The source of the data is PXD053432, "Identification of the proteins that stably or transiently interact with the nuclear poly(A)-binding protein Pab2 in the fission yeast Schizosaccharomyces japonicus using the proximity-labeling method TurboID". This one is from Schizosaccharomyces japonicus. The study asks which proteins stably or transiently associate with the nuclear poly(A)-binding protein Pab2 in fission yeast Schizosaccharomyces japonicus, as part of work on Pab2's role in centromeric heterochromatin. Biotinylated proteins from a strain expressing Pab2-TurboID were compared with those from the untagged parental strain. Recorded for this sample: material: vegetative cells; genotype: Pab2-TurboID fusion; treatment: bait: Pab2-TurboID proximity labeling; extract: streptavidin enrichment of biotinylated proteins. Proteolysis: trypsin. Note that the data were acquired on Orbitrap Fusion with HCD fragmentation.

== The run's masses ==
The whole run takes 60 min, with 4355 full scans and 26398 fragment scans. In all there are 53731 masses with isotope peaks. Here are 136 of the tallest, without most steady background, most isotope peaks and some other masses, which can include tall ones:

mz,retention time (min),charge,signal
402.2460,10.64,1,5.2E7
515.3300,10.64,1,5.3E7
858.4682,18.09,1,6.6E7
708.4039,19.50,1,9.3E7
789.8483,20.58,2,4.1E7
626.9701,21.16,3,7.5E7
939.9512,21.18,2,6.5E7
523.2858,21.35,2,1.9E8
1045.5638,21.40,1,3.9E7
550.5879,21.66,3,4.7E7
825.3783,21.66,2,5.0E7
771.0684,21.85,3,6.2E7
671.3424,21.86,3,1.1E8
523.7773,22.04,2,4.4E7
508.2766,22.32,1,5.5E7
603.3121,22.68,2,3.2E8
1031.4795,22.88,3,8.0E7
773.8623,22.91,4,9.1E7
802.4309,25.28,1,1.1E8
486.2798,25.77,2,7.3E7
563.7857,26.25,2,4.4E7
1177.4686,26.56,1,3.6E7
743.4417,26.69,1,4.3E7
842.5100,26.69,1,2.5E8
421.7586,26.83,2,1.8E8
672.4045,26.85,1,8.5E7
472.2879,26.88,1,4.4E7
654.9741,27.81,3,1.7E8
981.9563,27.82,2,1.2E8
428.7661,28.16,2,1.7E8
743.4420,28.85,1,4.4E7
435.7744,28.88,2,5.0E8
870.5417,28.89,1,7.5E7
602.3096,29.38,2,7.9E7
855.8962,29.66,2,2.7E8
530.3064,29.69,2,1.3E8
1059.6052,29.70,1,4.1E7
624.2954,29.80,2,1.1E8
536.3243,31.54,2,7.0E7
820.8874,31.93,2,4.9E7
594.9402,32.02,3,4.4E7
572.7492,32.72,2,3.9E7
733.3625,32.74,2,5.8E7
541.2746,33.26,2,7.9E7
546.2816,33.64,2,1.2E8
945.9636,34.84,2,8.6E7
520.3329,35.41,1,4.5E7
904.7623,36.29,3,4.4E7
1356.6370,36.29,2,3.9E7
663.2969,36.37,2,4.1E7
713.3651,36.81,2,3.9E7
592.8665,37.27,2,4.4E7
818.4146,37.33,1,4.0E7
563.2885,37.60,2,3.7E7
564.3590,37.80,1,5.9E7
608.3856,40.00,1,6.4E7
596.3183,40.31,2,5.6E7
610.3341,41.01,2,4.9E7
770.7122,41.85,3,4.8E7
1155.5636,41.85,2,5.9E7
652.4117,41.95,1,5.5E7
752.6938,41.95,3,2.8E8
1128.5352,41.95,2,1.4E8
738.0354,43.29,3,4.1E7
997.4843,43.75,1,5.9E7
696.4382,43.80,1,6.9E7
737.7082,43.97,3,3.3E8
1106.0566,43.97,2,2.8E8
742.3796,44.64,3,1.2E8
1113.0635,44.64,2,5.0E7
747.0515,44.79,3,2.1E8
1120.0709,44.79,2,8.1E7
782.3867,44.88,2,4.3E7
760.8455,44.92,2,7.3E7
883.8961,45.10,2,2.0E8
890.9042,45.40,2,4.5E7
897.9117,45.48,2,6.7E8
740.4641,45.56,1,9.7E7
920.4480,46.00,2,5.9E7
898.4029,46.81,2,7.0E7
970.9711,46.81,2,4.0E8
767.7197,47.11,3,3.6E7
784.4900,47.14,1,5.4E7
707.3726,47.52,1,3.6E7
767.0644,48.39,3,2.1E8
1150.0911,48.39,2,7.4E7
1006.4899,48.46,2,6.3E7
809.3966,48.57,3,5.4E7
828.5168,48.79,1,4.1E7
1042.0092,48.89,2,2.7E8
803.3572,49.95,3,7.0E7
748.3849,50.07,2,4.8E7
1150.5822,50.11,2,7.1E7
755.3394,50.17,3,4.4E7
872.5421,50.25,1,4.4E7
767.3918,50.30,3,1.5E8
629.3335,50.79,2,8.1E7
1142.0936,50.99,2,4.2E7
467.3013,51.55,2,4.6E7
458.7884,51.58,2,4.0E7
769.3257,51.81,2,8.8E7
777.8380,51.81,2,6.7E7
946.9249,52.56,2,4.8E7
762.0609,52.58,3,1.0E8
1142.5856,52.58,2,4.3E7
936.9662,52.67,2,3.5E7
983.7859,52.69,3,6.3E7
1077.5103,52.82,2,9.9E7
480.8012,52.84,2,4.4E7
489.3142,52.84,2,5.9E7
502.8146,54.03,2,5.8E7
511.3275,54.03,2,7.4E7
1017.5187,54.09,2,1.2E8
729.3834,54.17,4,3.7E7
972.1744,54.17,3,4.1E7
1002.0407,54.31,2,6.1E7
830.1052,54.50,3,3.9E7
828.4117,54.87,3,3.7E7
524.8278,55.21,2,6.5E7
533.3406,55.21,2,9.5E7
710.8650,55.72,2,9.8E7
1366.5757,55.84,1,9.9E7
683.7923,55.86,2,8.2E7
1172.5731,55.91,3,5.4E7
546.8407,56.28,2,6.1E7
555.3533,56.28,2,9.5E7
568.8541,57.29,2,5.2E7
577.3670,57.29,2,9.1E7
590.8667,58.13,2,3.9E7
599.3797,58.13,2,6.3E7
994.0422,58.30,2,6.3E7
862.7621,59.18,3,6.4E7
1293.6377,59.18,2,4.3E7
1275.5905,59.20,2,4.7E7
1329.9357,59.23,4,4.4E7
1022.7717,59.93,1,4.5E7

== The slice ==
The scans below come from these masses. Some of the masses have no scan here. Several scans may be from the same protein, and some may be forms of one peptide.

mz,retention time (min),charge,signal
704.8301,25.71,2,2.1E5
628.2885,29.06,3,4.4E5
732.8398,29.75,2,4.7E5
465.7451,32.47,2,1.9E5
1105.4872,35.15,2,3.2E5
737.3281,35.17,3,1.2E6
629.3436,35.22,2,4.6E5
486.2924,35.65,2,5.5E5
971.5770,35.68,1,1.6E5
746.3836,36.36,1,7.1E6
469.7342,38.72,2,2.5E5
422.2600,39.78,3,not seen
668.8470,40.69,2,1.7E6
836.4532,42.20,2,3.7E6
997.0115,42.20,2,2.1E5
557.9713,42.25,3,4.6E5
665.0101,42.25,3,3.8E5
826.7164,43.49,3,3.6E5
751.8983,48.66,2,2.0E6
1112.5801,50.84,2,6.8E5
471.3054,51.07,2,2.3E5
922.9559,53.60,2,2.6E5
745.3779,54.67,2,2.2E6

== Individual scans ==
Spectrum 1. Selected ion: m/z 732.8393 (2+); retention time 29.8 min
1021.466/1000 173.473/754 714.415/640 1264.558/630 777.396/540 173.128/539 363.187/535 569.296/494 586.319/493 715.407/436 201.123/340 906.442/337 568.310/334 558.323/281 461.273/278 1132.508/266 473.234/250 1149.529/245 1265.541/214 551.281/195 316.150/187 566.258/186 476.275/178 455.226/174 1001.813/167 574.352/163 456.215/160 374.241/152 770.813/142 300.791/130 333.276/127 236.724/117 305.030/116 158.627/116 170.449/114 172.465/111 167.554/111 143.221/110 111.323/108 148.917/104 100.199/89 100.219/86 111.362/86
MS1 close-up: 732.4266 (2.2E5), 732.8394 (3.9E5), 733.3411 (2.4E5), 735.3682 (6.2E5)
Candidates, best first:
* SLDQDESDVISEK | 0.99
Protein: Karyopherin Kap123 (kap123, B6K4U8)
What each peak is:
y3	363.187
y4	476.275
y7	777.396
y8	906.442
y9	1021.466
y10	1149.529
y11	1264.558
b2	201.123
b3	316.150
y10-NH3	1132.508
y10-H2O^2+	566.258
a2	173.128

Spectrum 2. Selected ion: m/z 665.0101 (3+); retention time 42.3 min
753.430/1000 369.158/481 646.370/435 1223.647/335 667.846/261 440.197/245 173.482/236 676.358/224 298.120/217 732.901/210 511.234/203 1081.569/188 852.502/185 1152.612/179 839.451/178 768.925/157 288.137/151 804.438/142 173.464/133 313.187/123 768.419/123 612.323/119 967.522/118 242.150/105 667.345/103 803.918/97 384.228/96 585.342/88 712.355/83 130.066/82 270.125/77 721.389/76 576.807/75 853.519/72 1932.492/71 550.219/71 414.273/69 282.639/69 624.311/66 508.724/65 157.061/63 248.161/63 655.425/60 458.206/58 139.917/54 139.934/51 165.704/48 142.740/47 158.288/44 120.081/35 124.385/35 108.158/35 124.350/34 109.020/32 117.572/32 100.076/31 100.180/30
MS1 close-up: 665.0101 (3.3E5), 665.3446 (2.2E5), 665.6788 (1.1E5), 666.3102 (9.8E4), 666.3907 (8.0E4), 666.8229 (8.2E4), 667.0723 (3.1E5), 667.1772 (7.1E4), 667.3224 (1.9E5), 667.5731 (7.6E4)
Candidates, best first:
* EWAAALQAANDVPAHSLTK | 0.99
Protein: proline--tRNA ligase (prs1, B6K068)
What each peak is:
y2	248.161
y5	585.342
y7	753.430
y8	852.502
y9	967.522
y10	1081.569
y11	1152.612
y11^2+	576.807
y12	1223.647
y12^2+	612.323
y13^2+	676.358
y14^2+	732.901
y15^2+	768.419
y16^2+	803.918
y17^2+	839.451
b4	458.206
y13-H2O^2+	667.345
y13-NH3^2+	667.846
b2-H2O	298.120
b3-H2O	369.158
b4-H2O	440.197
b5-H2O	511.234
b6-H2O	624.311
a2	288.137
internal-LQ	242.150
internal-ALQ	313.187
internal-AALQ	384.228
y15^2+ 13C	768.925

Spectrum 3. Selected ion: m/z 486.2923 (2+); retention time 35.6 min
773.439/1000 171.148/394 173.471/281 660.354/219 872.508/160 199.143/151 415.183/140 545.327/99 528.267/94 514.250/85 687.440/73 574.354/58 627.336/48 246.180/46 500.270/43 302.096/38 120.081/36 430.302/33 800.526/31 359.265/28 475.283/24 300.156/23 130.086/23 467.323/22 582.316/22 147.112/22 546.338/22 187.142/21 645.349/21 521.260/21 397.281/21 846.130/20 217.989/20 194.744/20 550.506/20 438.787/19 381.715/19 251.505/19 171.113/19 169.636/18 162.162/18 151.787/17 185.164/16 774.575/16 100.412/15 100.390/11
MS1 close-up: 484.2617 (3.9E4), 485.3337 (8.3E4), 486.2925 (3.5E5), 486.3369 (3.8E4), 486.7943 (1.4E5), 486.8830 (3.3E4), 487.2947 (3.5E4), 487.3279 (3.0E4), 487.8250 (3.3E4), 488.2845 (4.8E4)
Candidates, best first:
* VVLDDALVK | 0.99
Protein: proline--tRNA ligase (prs1, B6K068)
What each peak is:
y1	147.112
y2	246.180
y3	359.265
y4	430.302
y5	545.327
y6	660.354
y7	773.439
y8	872.508
b2	199.143
y1-NH3	130.086
a2	171.148
internal-DAL	300.156
internal-DDA	302.096
internal-LDDA	415.183

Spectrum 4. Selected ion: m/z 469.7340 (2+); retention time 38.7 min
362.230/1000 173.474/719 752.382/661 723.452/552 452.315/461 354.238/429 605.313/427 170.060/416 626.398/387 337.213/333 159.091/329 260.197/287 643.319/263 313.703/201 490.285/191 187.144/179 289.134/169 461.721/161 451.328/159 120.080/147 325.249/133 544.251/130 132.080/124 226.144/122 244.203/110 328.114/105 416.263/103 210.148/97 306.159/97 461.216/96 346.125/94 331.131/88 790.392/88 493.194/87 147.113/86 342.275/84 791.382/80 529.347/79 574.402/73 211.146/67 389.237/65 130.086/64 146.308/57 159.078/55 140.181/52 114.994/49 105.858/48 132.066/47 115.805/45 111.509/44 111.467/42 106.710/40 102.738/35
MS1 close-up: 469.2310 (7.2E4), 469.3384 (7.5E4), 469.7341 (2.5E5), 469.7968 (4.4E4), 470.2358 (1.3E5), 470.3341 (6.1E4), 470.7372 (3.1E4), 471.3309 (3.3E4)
Candidates, best first:
* WFDTEIK | 0.98
Protein: proline--tRNA ligase (prs1, B6K068)
What each peak is:
y1	147.113
y2	260.197
y3	389.237
y4	490.285
y5	605.313
y6	752.382
y1-NH3	130.086
a2	306.159
precursor-NH3^2+	461.216
internal-DTE-H2O	328.114
internal-DTE	346.125
internal-FDTE	493.194
imm F	120.080
imm W	159.091

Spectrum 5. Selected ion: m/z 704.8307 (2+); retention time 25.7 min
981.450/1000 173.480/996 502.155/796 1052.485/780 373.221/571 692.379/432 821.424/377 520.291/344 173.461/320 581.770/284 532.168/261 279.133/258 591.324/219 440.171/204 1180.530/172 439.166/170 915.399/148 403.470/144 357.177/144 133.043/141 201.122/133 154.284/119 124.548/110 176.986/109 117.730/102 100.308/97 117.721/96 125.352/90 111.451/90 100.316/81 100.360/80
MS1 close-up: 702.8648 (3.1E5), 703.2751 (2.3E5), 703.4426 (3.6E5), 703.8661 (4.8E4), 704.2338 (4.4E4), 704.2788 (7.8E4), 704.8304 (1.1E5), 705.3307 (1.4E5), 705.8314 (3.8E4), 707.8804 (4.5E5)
Candidates, best first:
* VEQAC(cam)ETAFPTR | 0.99
Protein: Squalene synthase (erg9, B6K101)
What each peak is:
y3	373.221
y4	520.291
y5	591.324
y6	692.379
y7	821.424
y8	981.450
y9	1052.485
y10	1180.530
b3	357.177
y10-H2O^2+	581.770
a2	201.122
imm C(cam)	133.043

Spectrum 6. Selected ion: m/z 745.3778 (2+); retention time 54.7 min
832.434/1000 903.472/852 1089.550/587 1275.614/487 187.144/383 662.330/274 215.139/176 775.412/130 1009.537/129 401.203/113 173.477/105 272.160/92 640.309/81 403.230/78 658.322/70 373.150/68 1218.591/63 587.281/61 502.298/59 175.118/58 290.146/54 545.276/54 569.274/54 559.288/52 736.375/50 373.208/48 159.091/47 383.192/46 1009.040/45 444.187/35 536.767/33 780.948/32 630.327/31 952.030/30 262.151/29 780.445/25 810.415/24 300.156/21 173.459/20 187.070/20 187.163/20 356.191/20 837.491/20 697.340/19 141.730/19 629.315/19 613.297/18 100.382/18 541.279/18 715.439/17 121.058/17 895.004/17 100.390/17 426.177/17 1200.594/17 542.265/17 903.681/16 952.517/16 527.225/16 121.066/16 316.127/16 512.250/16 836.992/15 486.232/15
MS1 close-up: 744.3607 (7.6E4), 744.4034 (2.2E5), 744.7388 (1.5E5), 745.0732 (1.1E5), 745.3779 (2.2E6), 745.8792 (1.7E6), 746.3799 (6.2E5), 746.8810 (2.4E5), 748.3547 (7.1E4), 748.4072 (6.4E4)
Candidates, best first:
* TLGEWAGLC(cam)VLDR | 0.99
Protein: 40S ribosomal protein S12 (rps12, B6K3S1)
What each peak is:
y1	175.118
y2	290.146
y3	403.230
y4	502.298
y5	662.330
y6	775.412
y7	832.434
y8	903.472
y9	1089.550
y9^2+	545.276
y10	1218.591
y11	1275.614
b2	215.139
b3	272.160
b4	401.203
b5	587.281
b6	658.322
y9-NH3^2+	536.767
b4-H2O	383.192
b5-H2O	569.274
b6-H2O	640.309
b8-H2O	810.415
a2	187.144
a4	373.208
a5	559.288
a6	630.327
precursor-H2O^2+	736.375
internal-GE	187.070
internal-LGE	300.156
internal-EW	316.127
internal-GEW	373.150
internal-GEWA	444.187
internal-LGEW	486.232
imm W	159.091

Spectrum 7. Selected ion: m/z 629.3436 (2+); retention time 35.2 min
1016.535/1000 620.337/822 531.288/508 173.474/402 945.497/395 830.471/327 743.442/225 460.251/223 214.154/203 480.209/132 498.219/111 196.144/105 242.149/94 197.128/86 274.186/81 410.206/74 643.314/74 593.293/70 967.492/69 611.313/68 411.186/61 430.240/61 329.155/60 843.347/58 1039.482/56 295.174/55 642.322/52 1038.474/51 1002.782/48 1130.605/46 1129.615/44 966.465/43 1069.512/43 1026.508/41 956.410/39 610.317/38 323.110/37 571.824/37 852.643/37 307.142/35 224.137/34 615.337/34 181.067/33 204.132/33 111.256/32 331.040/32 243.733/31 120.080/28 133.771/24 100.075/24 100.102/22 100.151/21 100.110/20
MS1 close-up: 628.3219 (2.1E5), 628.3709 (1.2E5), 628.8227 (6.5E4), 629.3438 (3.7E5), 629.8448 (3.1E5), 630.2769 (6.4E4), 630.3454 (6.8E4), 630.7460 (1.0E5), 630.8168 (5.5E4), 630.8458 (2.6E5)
Candidates, best first:
* QIADSLVAGEVR | 0.99
Protein: proline--tRNA ligase (prs1, B6K068)
What each peak is:
y2	274.186
y4	460.251
y5	531.288
y7	743.442
y8	830.471
y9	945.497
y10	1016.535
y11	1129.615
b2	242.149
b2-H2O	224.137
b3-H2O	295.174
b4-H2O	410.206
b4-NH3	411.186
b5-NH3	498.219
b6-H2O	610.317
a2	214.154
precursor-H2O^2+	620.337

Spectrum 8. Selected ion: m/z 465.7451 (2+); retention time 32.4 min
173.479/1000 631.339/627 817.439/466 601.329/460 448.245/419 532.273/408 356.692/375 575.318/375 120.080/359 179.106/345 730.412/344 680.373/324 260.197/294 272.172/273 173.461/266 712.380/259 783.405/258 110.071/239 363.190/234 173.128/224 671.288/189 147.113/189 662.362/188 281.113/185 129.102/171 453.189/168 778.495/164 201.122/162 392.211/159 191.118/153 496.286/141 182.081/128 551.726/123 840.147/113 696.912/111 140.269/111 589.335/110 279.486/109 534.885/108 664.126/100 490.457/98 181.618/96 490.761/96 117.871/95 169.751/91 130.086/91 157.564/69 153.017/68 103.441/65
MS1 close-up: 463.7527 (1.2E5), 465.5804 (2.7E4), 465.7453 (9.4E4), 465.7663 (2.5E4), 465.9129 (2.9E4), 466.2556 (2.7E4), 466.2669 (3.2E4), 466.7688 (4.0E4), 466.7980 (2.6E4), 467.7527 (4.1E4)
Candidates, best first:
* FAHWELK | 0.95
Protein: proline--tRNA ligase (prs1, B6K068)
What each peak is:
y1	147.113
y2	260.197
y4	575.318
y5	712.380
y5^2+	356.692
y6	783.405
y6^2+	392.211
b5	671.288
y1-H2O	129.102
y1-NH3	130.086
a2	191.118
internal-HWE	453.189
imm H	110.071
imm F	120.080

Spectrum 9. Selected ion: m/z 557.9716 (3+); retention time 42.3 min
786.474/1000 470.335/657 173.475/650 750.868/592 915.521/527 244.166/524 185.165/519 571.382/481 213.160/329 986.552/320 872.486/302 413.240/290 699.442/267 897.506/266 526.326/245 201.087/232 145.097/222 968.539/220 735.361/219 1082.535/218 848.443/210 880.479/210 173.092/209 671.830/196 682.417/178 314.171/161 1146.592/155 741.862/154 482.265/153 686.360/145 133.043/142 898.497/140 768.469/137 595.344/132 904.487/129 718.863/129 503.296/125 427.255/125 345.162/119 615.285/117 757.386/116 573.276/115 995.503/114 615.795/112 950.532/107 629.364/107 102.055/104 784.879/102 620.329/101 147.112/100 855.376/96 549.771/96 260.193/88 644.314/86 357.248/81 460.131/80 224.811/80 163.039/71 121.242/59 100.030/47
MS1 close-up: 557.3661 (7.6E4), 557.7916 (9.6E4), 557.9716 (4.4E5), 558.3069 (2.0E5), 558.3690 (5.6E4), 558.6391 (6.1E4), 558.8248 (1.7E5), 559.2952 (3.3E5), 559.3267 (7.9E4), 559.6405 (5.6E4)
Candidates, best first:
* LVEALC(cam)AESQTPLIK | 0.99
Protein: 40S ribosomal protein S12 (rps12, B6K3S1)
What each peak is:
y1	147.112
y2	260.193
y4	470.335
y5	571.382
y6	699.442
y7	786.474
y8	915.521
y9	986.552
y10	1146.592
b2	213.160
b4	413.240
b5	526.326
b6	686.360
b7	757.386
y6-NH3	682.417
y7-H2O	768.469
y8-H2O	897.506
y8-NH3	898.497
y9-H2O	968.539
a2	185.165
internal-EA-CO	173.092
internal-EA	201.087
internal-EAL	314.171
internal-ALC(cam)	345.162
imm E	102.055
imm C(cam)	133.043

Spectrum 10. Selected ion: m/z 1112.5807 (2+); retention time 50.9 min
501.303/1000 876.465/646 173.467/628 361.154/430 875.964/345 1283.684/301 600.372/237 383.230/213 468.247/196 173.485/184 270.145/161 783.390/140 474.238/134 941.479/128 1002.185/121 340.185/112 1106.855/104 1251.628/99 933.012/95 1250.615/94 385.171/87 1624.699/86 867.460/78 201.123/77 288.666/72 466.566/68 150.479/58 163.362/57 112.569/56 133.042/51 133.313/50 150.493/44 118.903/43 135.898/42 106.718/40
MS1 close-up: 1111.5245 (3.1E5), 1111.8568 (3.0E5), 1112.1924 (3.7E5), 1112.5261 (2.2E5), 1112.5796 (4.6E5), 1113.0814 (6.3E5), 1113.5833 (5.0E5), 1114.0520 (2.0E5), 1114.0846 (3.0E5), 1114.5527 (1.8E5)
Candidates, best first:
* SLC(cam)IPLEQPTGEDAIVPGVTK | 0.90
Protein: proline--tRNA ligase (prs1, B6K068)
What each peak is:
y5	501.303
y6	600.372
y13	1283.684
y17^2+	875.964
b2	201.123
b3	361.154
b4	474.238
b8	941.479
internal-PLE	340.185
internal-PTGE	385.171
internal-PLEQ	468.247
imm C(cam)	133.042
y17^2+ 13C	876.465

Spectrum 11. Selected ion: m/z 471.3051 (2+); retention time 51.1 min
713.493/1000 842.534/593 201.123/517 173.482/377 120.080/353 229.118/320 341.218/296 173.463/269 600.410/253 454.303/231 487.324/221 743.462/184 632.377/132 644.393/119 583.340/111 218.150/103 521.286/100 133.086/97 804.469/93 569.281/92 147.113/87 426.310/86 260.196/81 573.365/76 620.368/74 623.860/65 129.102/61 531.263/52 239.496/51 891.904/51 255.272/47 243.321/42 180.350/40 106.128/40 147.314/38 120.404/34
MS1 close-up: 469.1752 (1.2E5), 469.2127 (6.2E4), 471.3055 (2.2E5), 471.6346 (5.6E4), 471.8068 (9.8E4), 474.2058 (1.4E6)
Candidates, best first:
* VELINLLK | 0.99
Protein: Karyopherin Kap123 (kap123, B6K4U8)
What each peak is:
y1	147.113
y2	260.196
y4	487.324
y5	600.410
y6	713.493
y7	842.534
b2	229.118
y1-H2O	129.102
a2	201.123
internal-LIN	341.218
internal-LINL	454.303

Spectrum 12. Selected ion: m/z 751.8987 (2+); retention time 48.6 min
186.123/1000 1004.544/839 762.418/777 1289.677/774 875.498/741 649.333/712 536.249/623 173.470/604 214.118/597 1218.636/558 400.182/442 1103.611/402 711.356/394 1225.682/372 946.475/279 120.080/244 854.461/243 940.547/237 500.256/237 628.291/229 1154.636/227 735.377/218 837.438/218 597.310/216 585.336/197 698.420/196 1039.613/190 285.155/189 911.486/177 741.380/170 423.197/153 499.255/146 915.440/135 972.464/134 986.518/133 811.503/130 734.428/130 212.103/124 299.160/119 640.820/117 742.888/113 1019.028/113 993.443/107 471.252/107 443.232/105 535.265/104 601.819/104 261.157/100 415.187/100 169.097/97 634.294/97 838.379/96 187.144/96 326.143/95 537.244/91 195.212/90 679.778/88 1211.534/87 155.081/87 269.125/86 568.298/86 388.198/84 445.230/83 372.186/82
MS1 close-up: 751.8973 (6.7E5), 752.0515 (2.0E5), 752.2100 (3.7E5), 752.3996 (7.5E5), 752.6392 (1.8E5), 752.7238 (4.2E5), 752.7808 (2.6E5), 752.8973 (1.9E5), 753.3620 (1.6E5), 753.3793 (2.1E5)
Candidates, best first:
* NVADVELLLM(ox)QNK | 0.99
Protein: 60S ribosomal protein L32 (rpl32b, B6JYA4)
What each peak is:
y2	261.157
y4	536.249
y5	649.333
y6	762.418
y7	875.498
y8	1004.544
y9	1103.611
y10	1218.636
y11	1289.677
b2	214.118
b3	285.155
b4	400.182
b5	499.255
b6	628.291
b7	741.380
b8	854.461
y3-NH3	372.186
y5-CH4SO	585.336
y6-CH4SO	698.420
y7-CH4SO	811.503
y8-CH4SO	940.547
y9-CH4SO	1039.613
y10-CH4SO	1154.636
y11-CH4SO	1225.682
b8-NH3	837.438
a2	186.123
a5	471.252
precursor-H2O^2+	742.888

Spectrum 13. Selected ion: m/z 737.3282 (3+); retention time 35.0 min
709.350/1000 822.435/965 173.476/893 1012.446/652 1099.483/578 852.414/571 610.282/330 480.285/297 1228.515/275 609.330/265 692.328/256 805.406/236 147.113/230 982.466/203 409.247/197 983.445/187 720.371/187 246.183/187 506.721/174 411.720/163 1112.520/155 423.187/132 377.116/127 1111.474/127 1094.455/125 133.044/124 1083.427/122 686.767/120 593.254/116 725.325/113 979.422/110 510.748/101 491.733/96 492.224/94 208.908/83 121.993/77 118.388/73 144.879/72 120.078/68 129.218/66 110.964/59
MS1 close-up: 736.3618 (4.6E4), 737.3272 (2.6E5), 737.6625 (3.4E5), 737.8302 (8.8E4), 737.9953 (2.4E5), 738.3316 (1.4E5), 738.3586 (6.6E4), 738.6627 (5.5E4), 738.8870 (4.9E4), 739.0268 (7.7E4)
Candidates, best first:
* QAHLC(cam)VLC(cam)ESC(cam)DQEAYVK | 0.99
Protein: 40S ribosomal protein S12 (rps12, B6K3S1)
What each peak is:
y1	147.113
y2	246.183
y3	409.247
y4	480.285
y5	609.330
y7	852.414
y8	1012.446
y8^2+	506.721
y9	1099.483
y10	1228.515
b5	610.282
b6	709.350
b7	822.435
b7^2+	411.720
b8	982.466
b8^2+	491.733
b5-NH3	593.254
b6-NH3	692.328
b7-NH3	805.406
internal-C(cam)ES	377.116
imm C(cam)	133.044

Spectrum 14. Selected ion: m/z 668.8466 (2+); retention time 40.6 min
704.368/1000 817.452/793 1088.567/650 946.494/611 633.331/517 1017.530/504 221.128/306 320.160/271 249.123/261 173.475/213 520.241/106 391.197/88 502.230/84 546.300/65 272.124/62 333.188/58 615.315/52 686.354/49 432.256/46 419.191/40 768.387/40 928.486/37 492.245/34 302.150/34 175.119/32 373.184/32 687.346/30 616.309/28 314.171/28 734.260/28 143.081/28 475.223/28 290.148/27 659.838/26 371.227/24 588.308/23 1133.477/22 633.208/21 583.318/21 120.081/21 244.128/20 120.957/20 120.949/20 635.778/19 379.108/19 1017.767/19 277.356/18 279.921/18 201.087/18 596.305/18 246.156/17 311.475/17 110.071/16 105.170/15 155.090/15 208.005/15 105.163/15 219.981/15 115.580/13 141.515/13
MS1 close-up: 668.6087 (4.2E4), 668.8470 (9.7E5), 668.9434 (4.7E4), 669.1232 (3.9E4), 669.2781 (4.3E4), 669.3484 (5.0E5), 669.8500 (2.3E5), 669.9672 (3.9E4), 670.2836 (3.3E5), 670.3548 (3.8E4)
Candidates, best first:
* TFAAEIASNVSAR | 0.99
Protein: 60S ribosomal protein L32 (rpl32b, B6JYA4)
What each peak is:
y1	175.119
y2	246.156
y3	333.188
y4	432.256
y5	546.300
y8	817.452
y9	946.494
y10	1017.530
y11	1088.567
b2	249.123
b3	320.160
b4	391.197
b5	520.241
y6-NH3	616.309
y7-NH3	687.346
y9-H2O	928.486
b3-H2O	302.150
b4-H2O	373.184
b5-H2O	502.230
b6-H2O	615.315
b7-H2O	686.354
a2	221.128
a5	492.245
precursor-H2O^2+	659.838
internal-AA	143.081
internal-AE	201.087
internal-AAE	272.124
internal-FAA	290.148
internal-AEI	314.171
internal-FAAE	419.191
imm F	120.081

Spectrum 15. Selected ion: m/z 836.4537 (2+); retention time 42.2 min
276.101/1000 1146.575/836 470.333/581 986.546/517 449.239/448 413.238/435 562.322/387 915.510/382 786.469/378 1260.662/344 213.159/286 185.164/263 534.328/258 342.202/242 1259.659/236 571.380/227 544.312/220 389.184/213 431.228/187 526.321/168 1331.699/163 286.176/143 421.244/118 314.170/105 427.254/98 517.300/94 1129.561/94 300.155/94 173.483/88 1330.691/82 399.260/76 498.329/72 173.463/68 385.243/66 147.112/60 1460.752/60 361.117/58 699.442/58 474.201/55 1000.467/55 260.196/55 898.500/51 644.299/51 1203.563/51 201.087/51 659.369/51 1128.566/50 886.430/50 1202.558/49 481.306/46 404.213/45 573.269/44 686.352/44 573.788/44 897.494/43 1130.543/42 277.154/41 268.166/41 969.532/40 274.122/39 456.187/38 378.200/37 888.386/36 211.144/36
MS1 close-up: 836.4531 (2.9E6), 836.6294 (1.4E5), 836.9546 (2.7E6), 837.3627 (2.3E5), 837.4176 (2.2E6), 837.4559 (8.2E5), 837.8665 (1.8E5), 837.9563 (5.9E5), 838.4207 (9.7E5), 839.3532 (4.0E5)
Same neutral mass as scan 9, at another charge and at about the same time. Shared peaks include that scan's y2, y4, y5, y6, y7, y8, y9 and y10.
Candidates, best first:
* LVEALC(cam)AESQTPLIK | 0.99
Protein: 40S ribosomal protein S12 (rps12, B6K3S1)
What each peak is:
y1	147.112
y2	260.196
y4	470.333
y5	571.380
y6	699.442
y7	786.469
y8	915.510
y9	986.546
y10	1146.575
y10^2+	573.788
y11	1259.659
y12	1330.691
b2	213.159
b3	342.202
b4	413.238
b5	526.321
b6	686.352
b8	886.430
b11	1202.558
y8-H2O	897.494
y10-H2O	1128.566
y10-NH3	1129.561
a2	185.164
a4	385.243
a5	498.329
internal-EA	201.087
internal-PL	211.144
internal-LC(cam)	274.122
internal-VEA	300.155
internal-EAL	314.170
internal-C(cam)AE	361.117
internal-EALC(cam)	474.201
b11 13C	1203.563
y11 13C	1260.662

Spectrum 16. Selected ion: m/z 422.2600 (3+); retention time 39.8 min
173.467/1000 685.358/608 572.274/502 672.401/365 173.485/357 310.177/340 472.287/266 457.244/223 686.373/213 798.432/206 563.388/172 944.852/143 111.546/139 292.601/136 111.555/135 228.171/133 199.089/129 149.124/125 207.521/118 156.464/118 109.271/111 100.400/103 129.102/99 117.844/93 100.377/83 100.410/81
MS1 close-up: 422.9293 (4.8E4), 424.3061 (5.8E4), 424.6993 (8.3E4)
Candidates, best first:
* KKPLLLDFYK | 0.99
Protein: Squalene synthase (erg9, B6K101)
What each peak is:
y2	310.177
y3	457.244
y4	572.274
y5	685.358
y6	798.432
b2^2+	129.102
b5-NH3	563.388

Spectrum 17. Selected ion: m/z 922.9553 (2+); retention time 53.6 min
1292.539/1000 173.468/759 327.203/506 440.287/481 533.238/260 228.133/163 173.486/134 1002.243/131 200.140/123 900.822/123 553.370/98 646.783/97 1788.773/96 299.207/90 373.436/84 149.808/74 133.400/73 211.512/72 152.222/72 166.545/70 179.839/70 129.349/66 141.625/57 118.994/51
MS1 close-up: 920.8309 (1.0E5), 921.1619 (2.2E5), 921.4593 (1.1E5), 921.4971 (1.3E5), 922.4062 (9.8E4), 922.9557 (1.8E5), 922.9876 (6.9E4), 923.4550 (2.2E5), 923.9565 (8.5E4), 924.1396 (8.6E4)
Candidates, best first:
* NLVLIPWC(cam)NTTPC(cam)EK | 0.90
Protein: proline--tRNA ligase (prs1, B6K068)
What each peak is:
y4	533.238
y10	1292.539
b2	228.133
b3	327.203
b4	440.287
b5	553.370
a2	200.140
a3	299.207

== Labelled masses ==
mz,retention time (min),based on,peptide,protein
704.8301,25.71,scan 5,VEQAC(cam)ETAFPTR,erg9
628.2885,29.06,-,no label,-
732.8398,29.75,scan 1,SLDQDESDVISEK,kap123
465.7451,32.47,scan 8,FAHWELK,prs1
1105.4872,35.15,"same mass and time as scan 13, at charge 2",QAHLC(cam)VLC(cam)ESC(cam)DQEAYVK,rps12
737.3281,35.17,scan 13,QAHLC(cam)VLC(cam)ESC(cam)DQEAYVK,rps12
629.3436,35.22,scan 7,QIADSLVAGEVR,prs1
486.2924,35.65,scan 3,VVLDDALVK,prs1
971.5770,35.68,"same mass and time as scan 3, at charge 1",VVLDDALVK,prs1
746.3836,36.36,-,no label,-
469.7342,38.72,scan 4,WFDTEIK,prs1
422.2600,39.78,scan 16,KKPLLLDFYK,erg9
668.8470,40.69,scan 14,TFAAEIASNVSAR,rpl32b
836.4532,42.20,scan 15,LVEALC(cam)AESQTPLIK,rps12
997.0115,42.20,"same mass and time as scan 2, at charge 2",EWAAALQAANDVPAHSLTK,prs1
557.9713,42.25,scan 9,LVEALC(cam)AESQTPLIK,rps12
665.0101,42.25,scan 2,EWAAALQAANDVPAHSLTK,prs1
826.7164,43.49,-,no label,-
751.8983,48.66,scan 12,NVADVELLLM(ox)QNK,rpl32b
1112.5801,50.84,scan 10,SLC(cam)IPLEQPTGEDAIVPGVTK,prs1
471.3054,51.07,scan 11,VELINLLK,kap123
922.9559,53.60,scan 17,NLVLIPWC(cam)NTTPC(cam)EK,prs1
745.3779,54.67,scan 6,TLGEWAGLC(cam)VLDR,rps12

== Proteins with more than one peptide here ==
- Scans 1 and 11: 2 peptides of Karyopherin Kap123 (kap123, B6K4U8). These scans cover residues 601-613 and 1038-1045 of its 1066 residues.
- Scans 2, 3, 4, 7, 8, 10 and 17: 7 peptides of proline--tRNA ligase (prs1, B6K068). These scans cover residues 31-49, 124-132, 250-256, 521-532, 546-552, 632-646 and 673-693 of its 711 residues.
- Scans 5 and 16: 2 peptides of Squalene synthase (erg9, B6K101). These scans cover residues 88-97 and 369-380 of its 467 residues.
- Scans 6, 9, 13 and 15: 3 peptides of 40S ribosomal protein S12 (rps12, B6K3S1). These scans cover residues 62-94 and 100-112 of its 146 residues.
- Scans 12 and 14: 2 peptides of 60S ribosomal protein L32 (rpl32b, B6JYA4). These scans cover residues 75-100 of its 127 residues.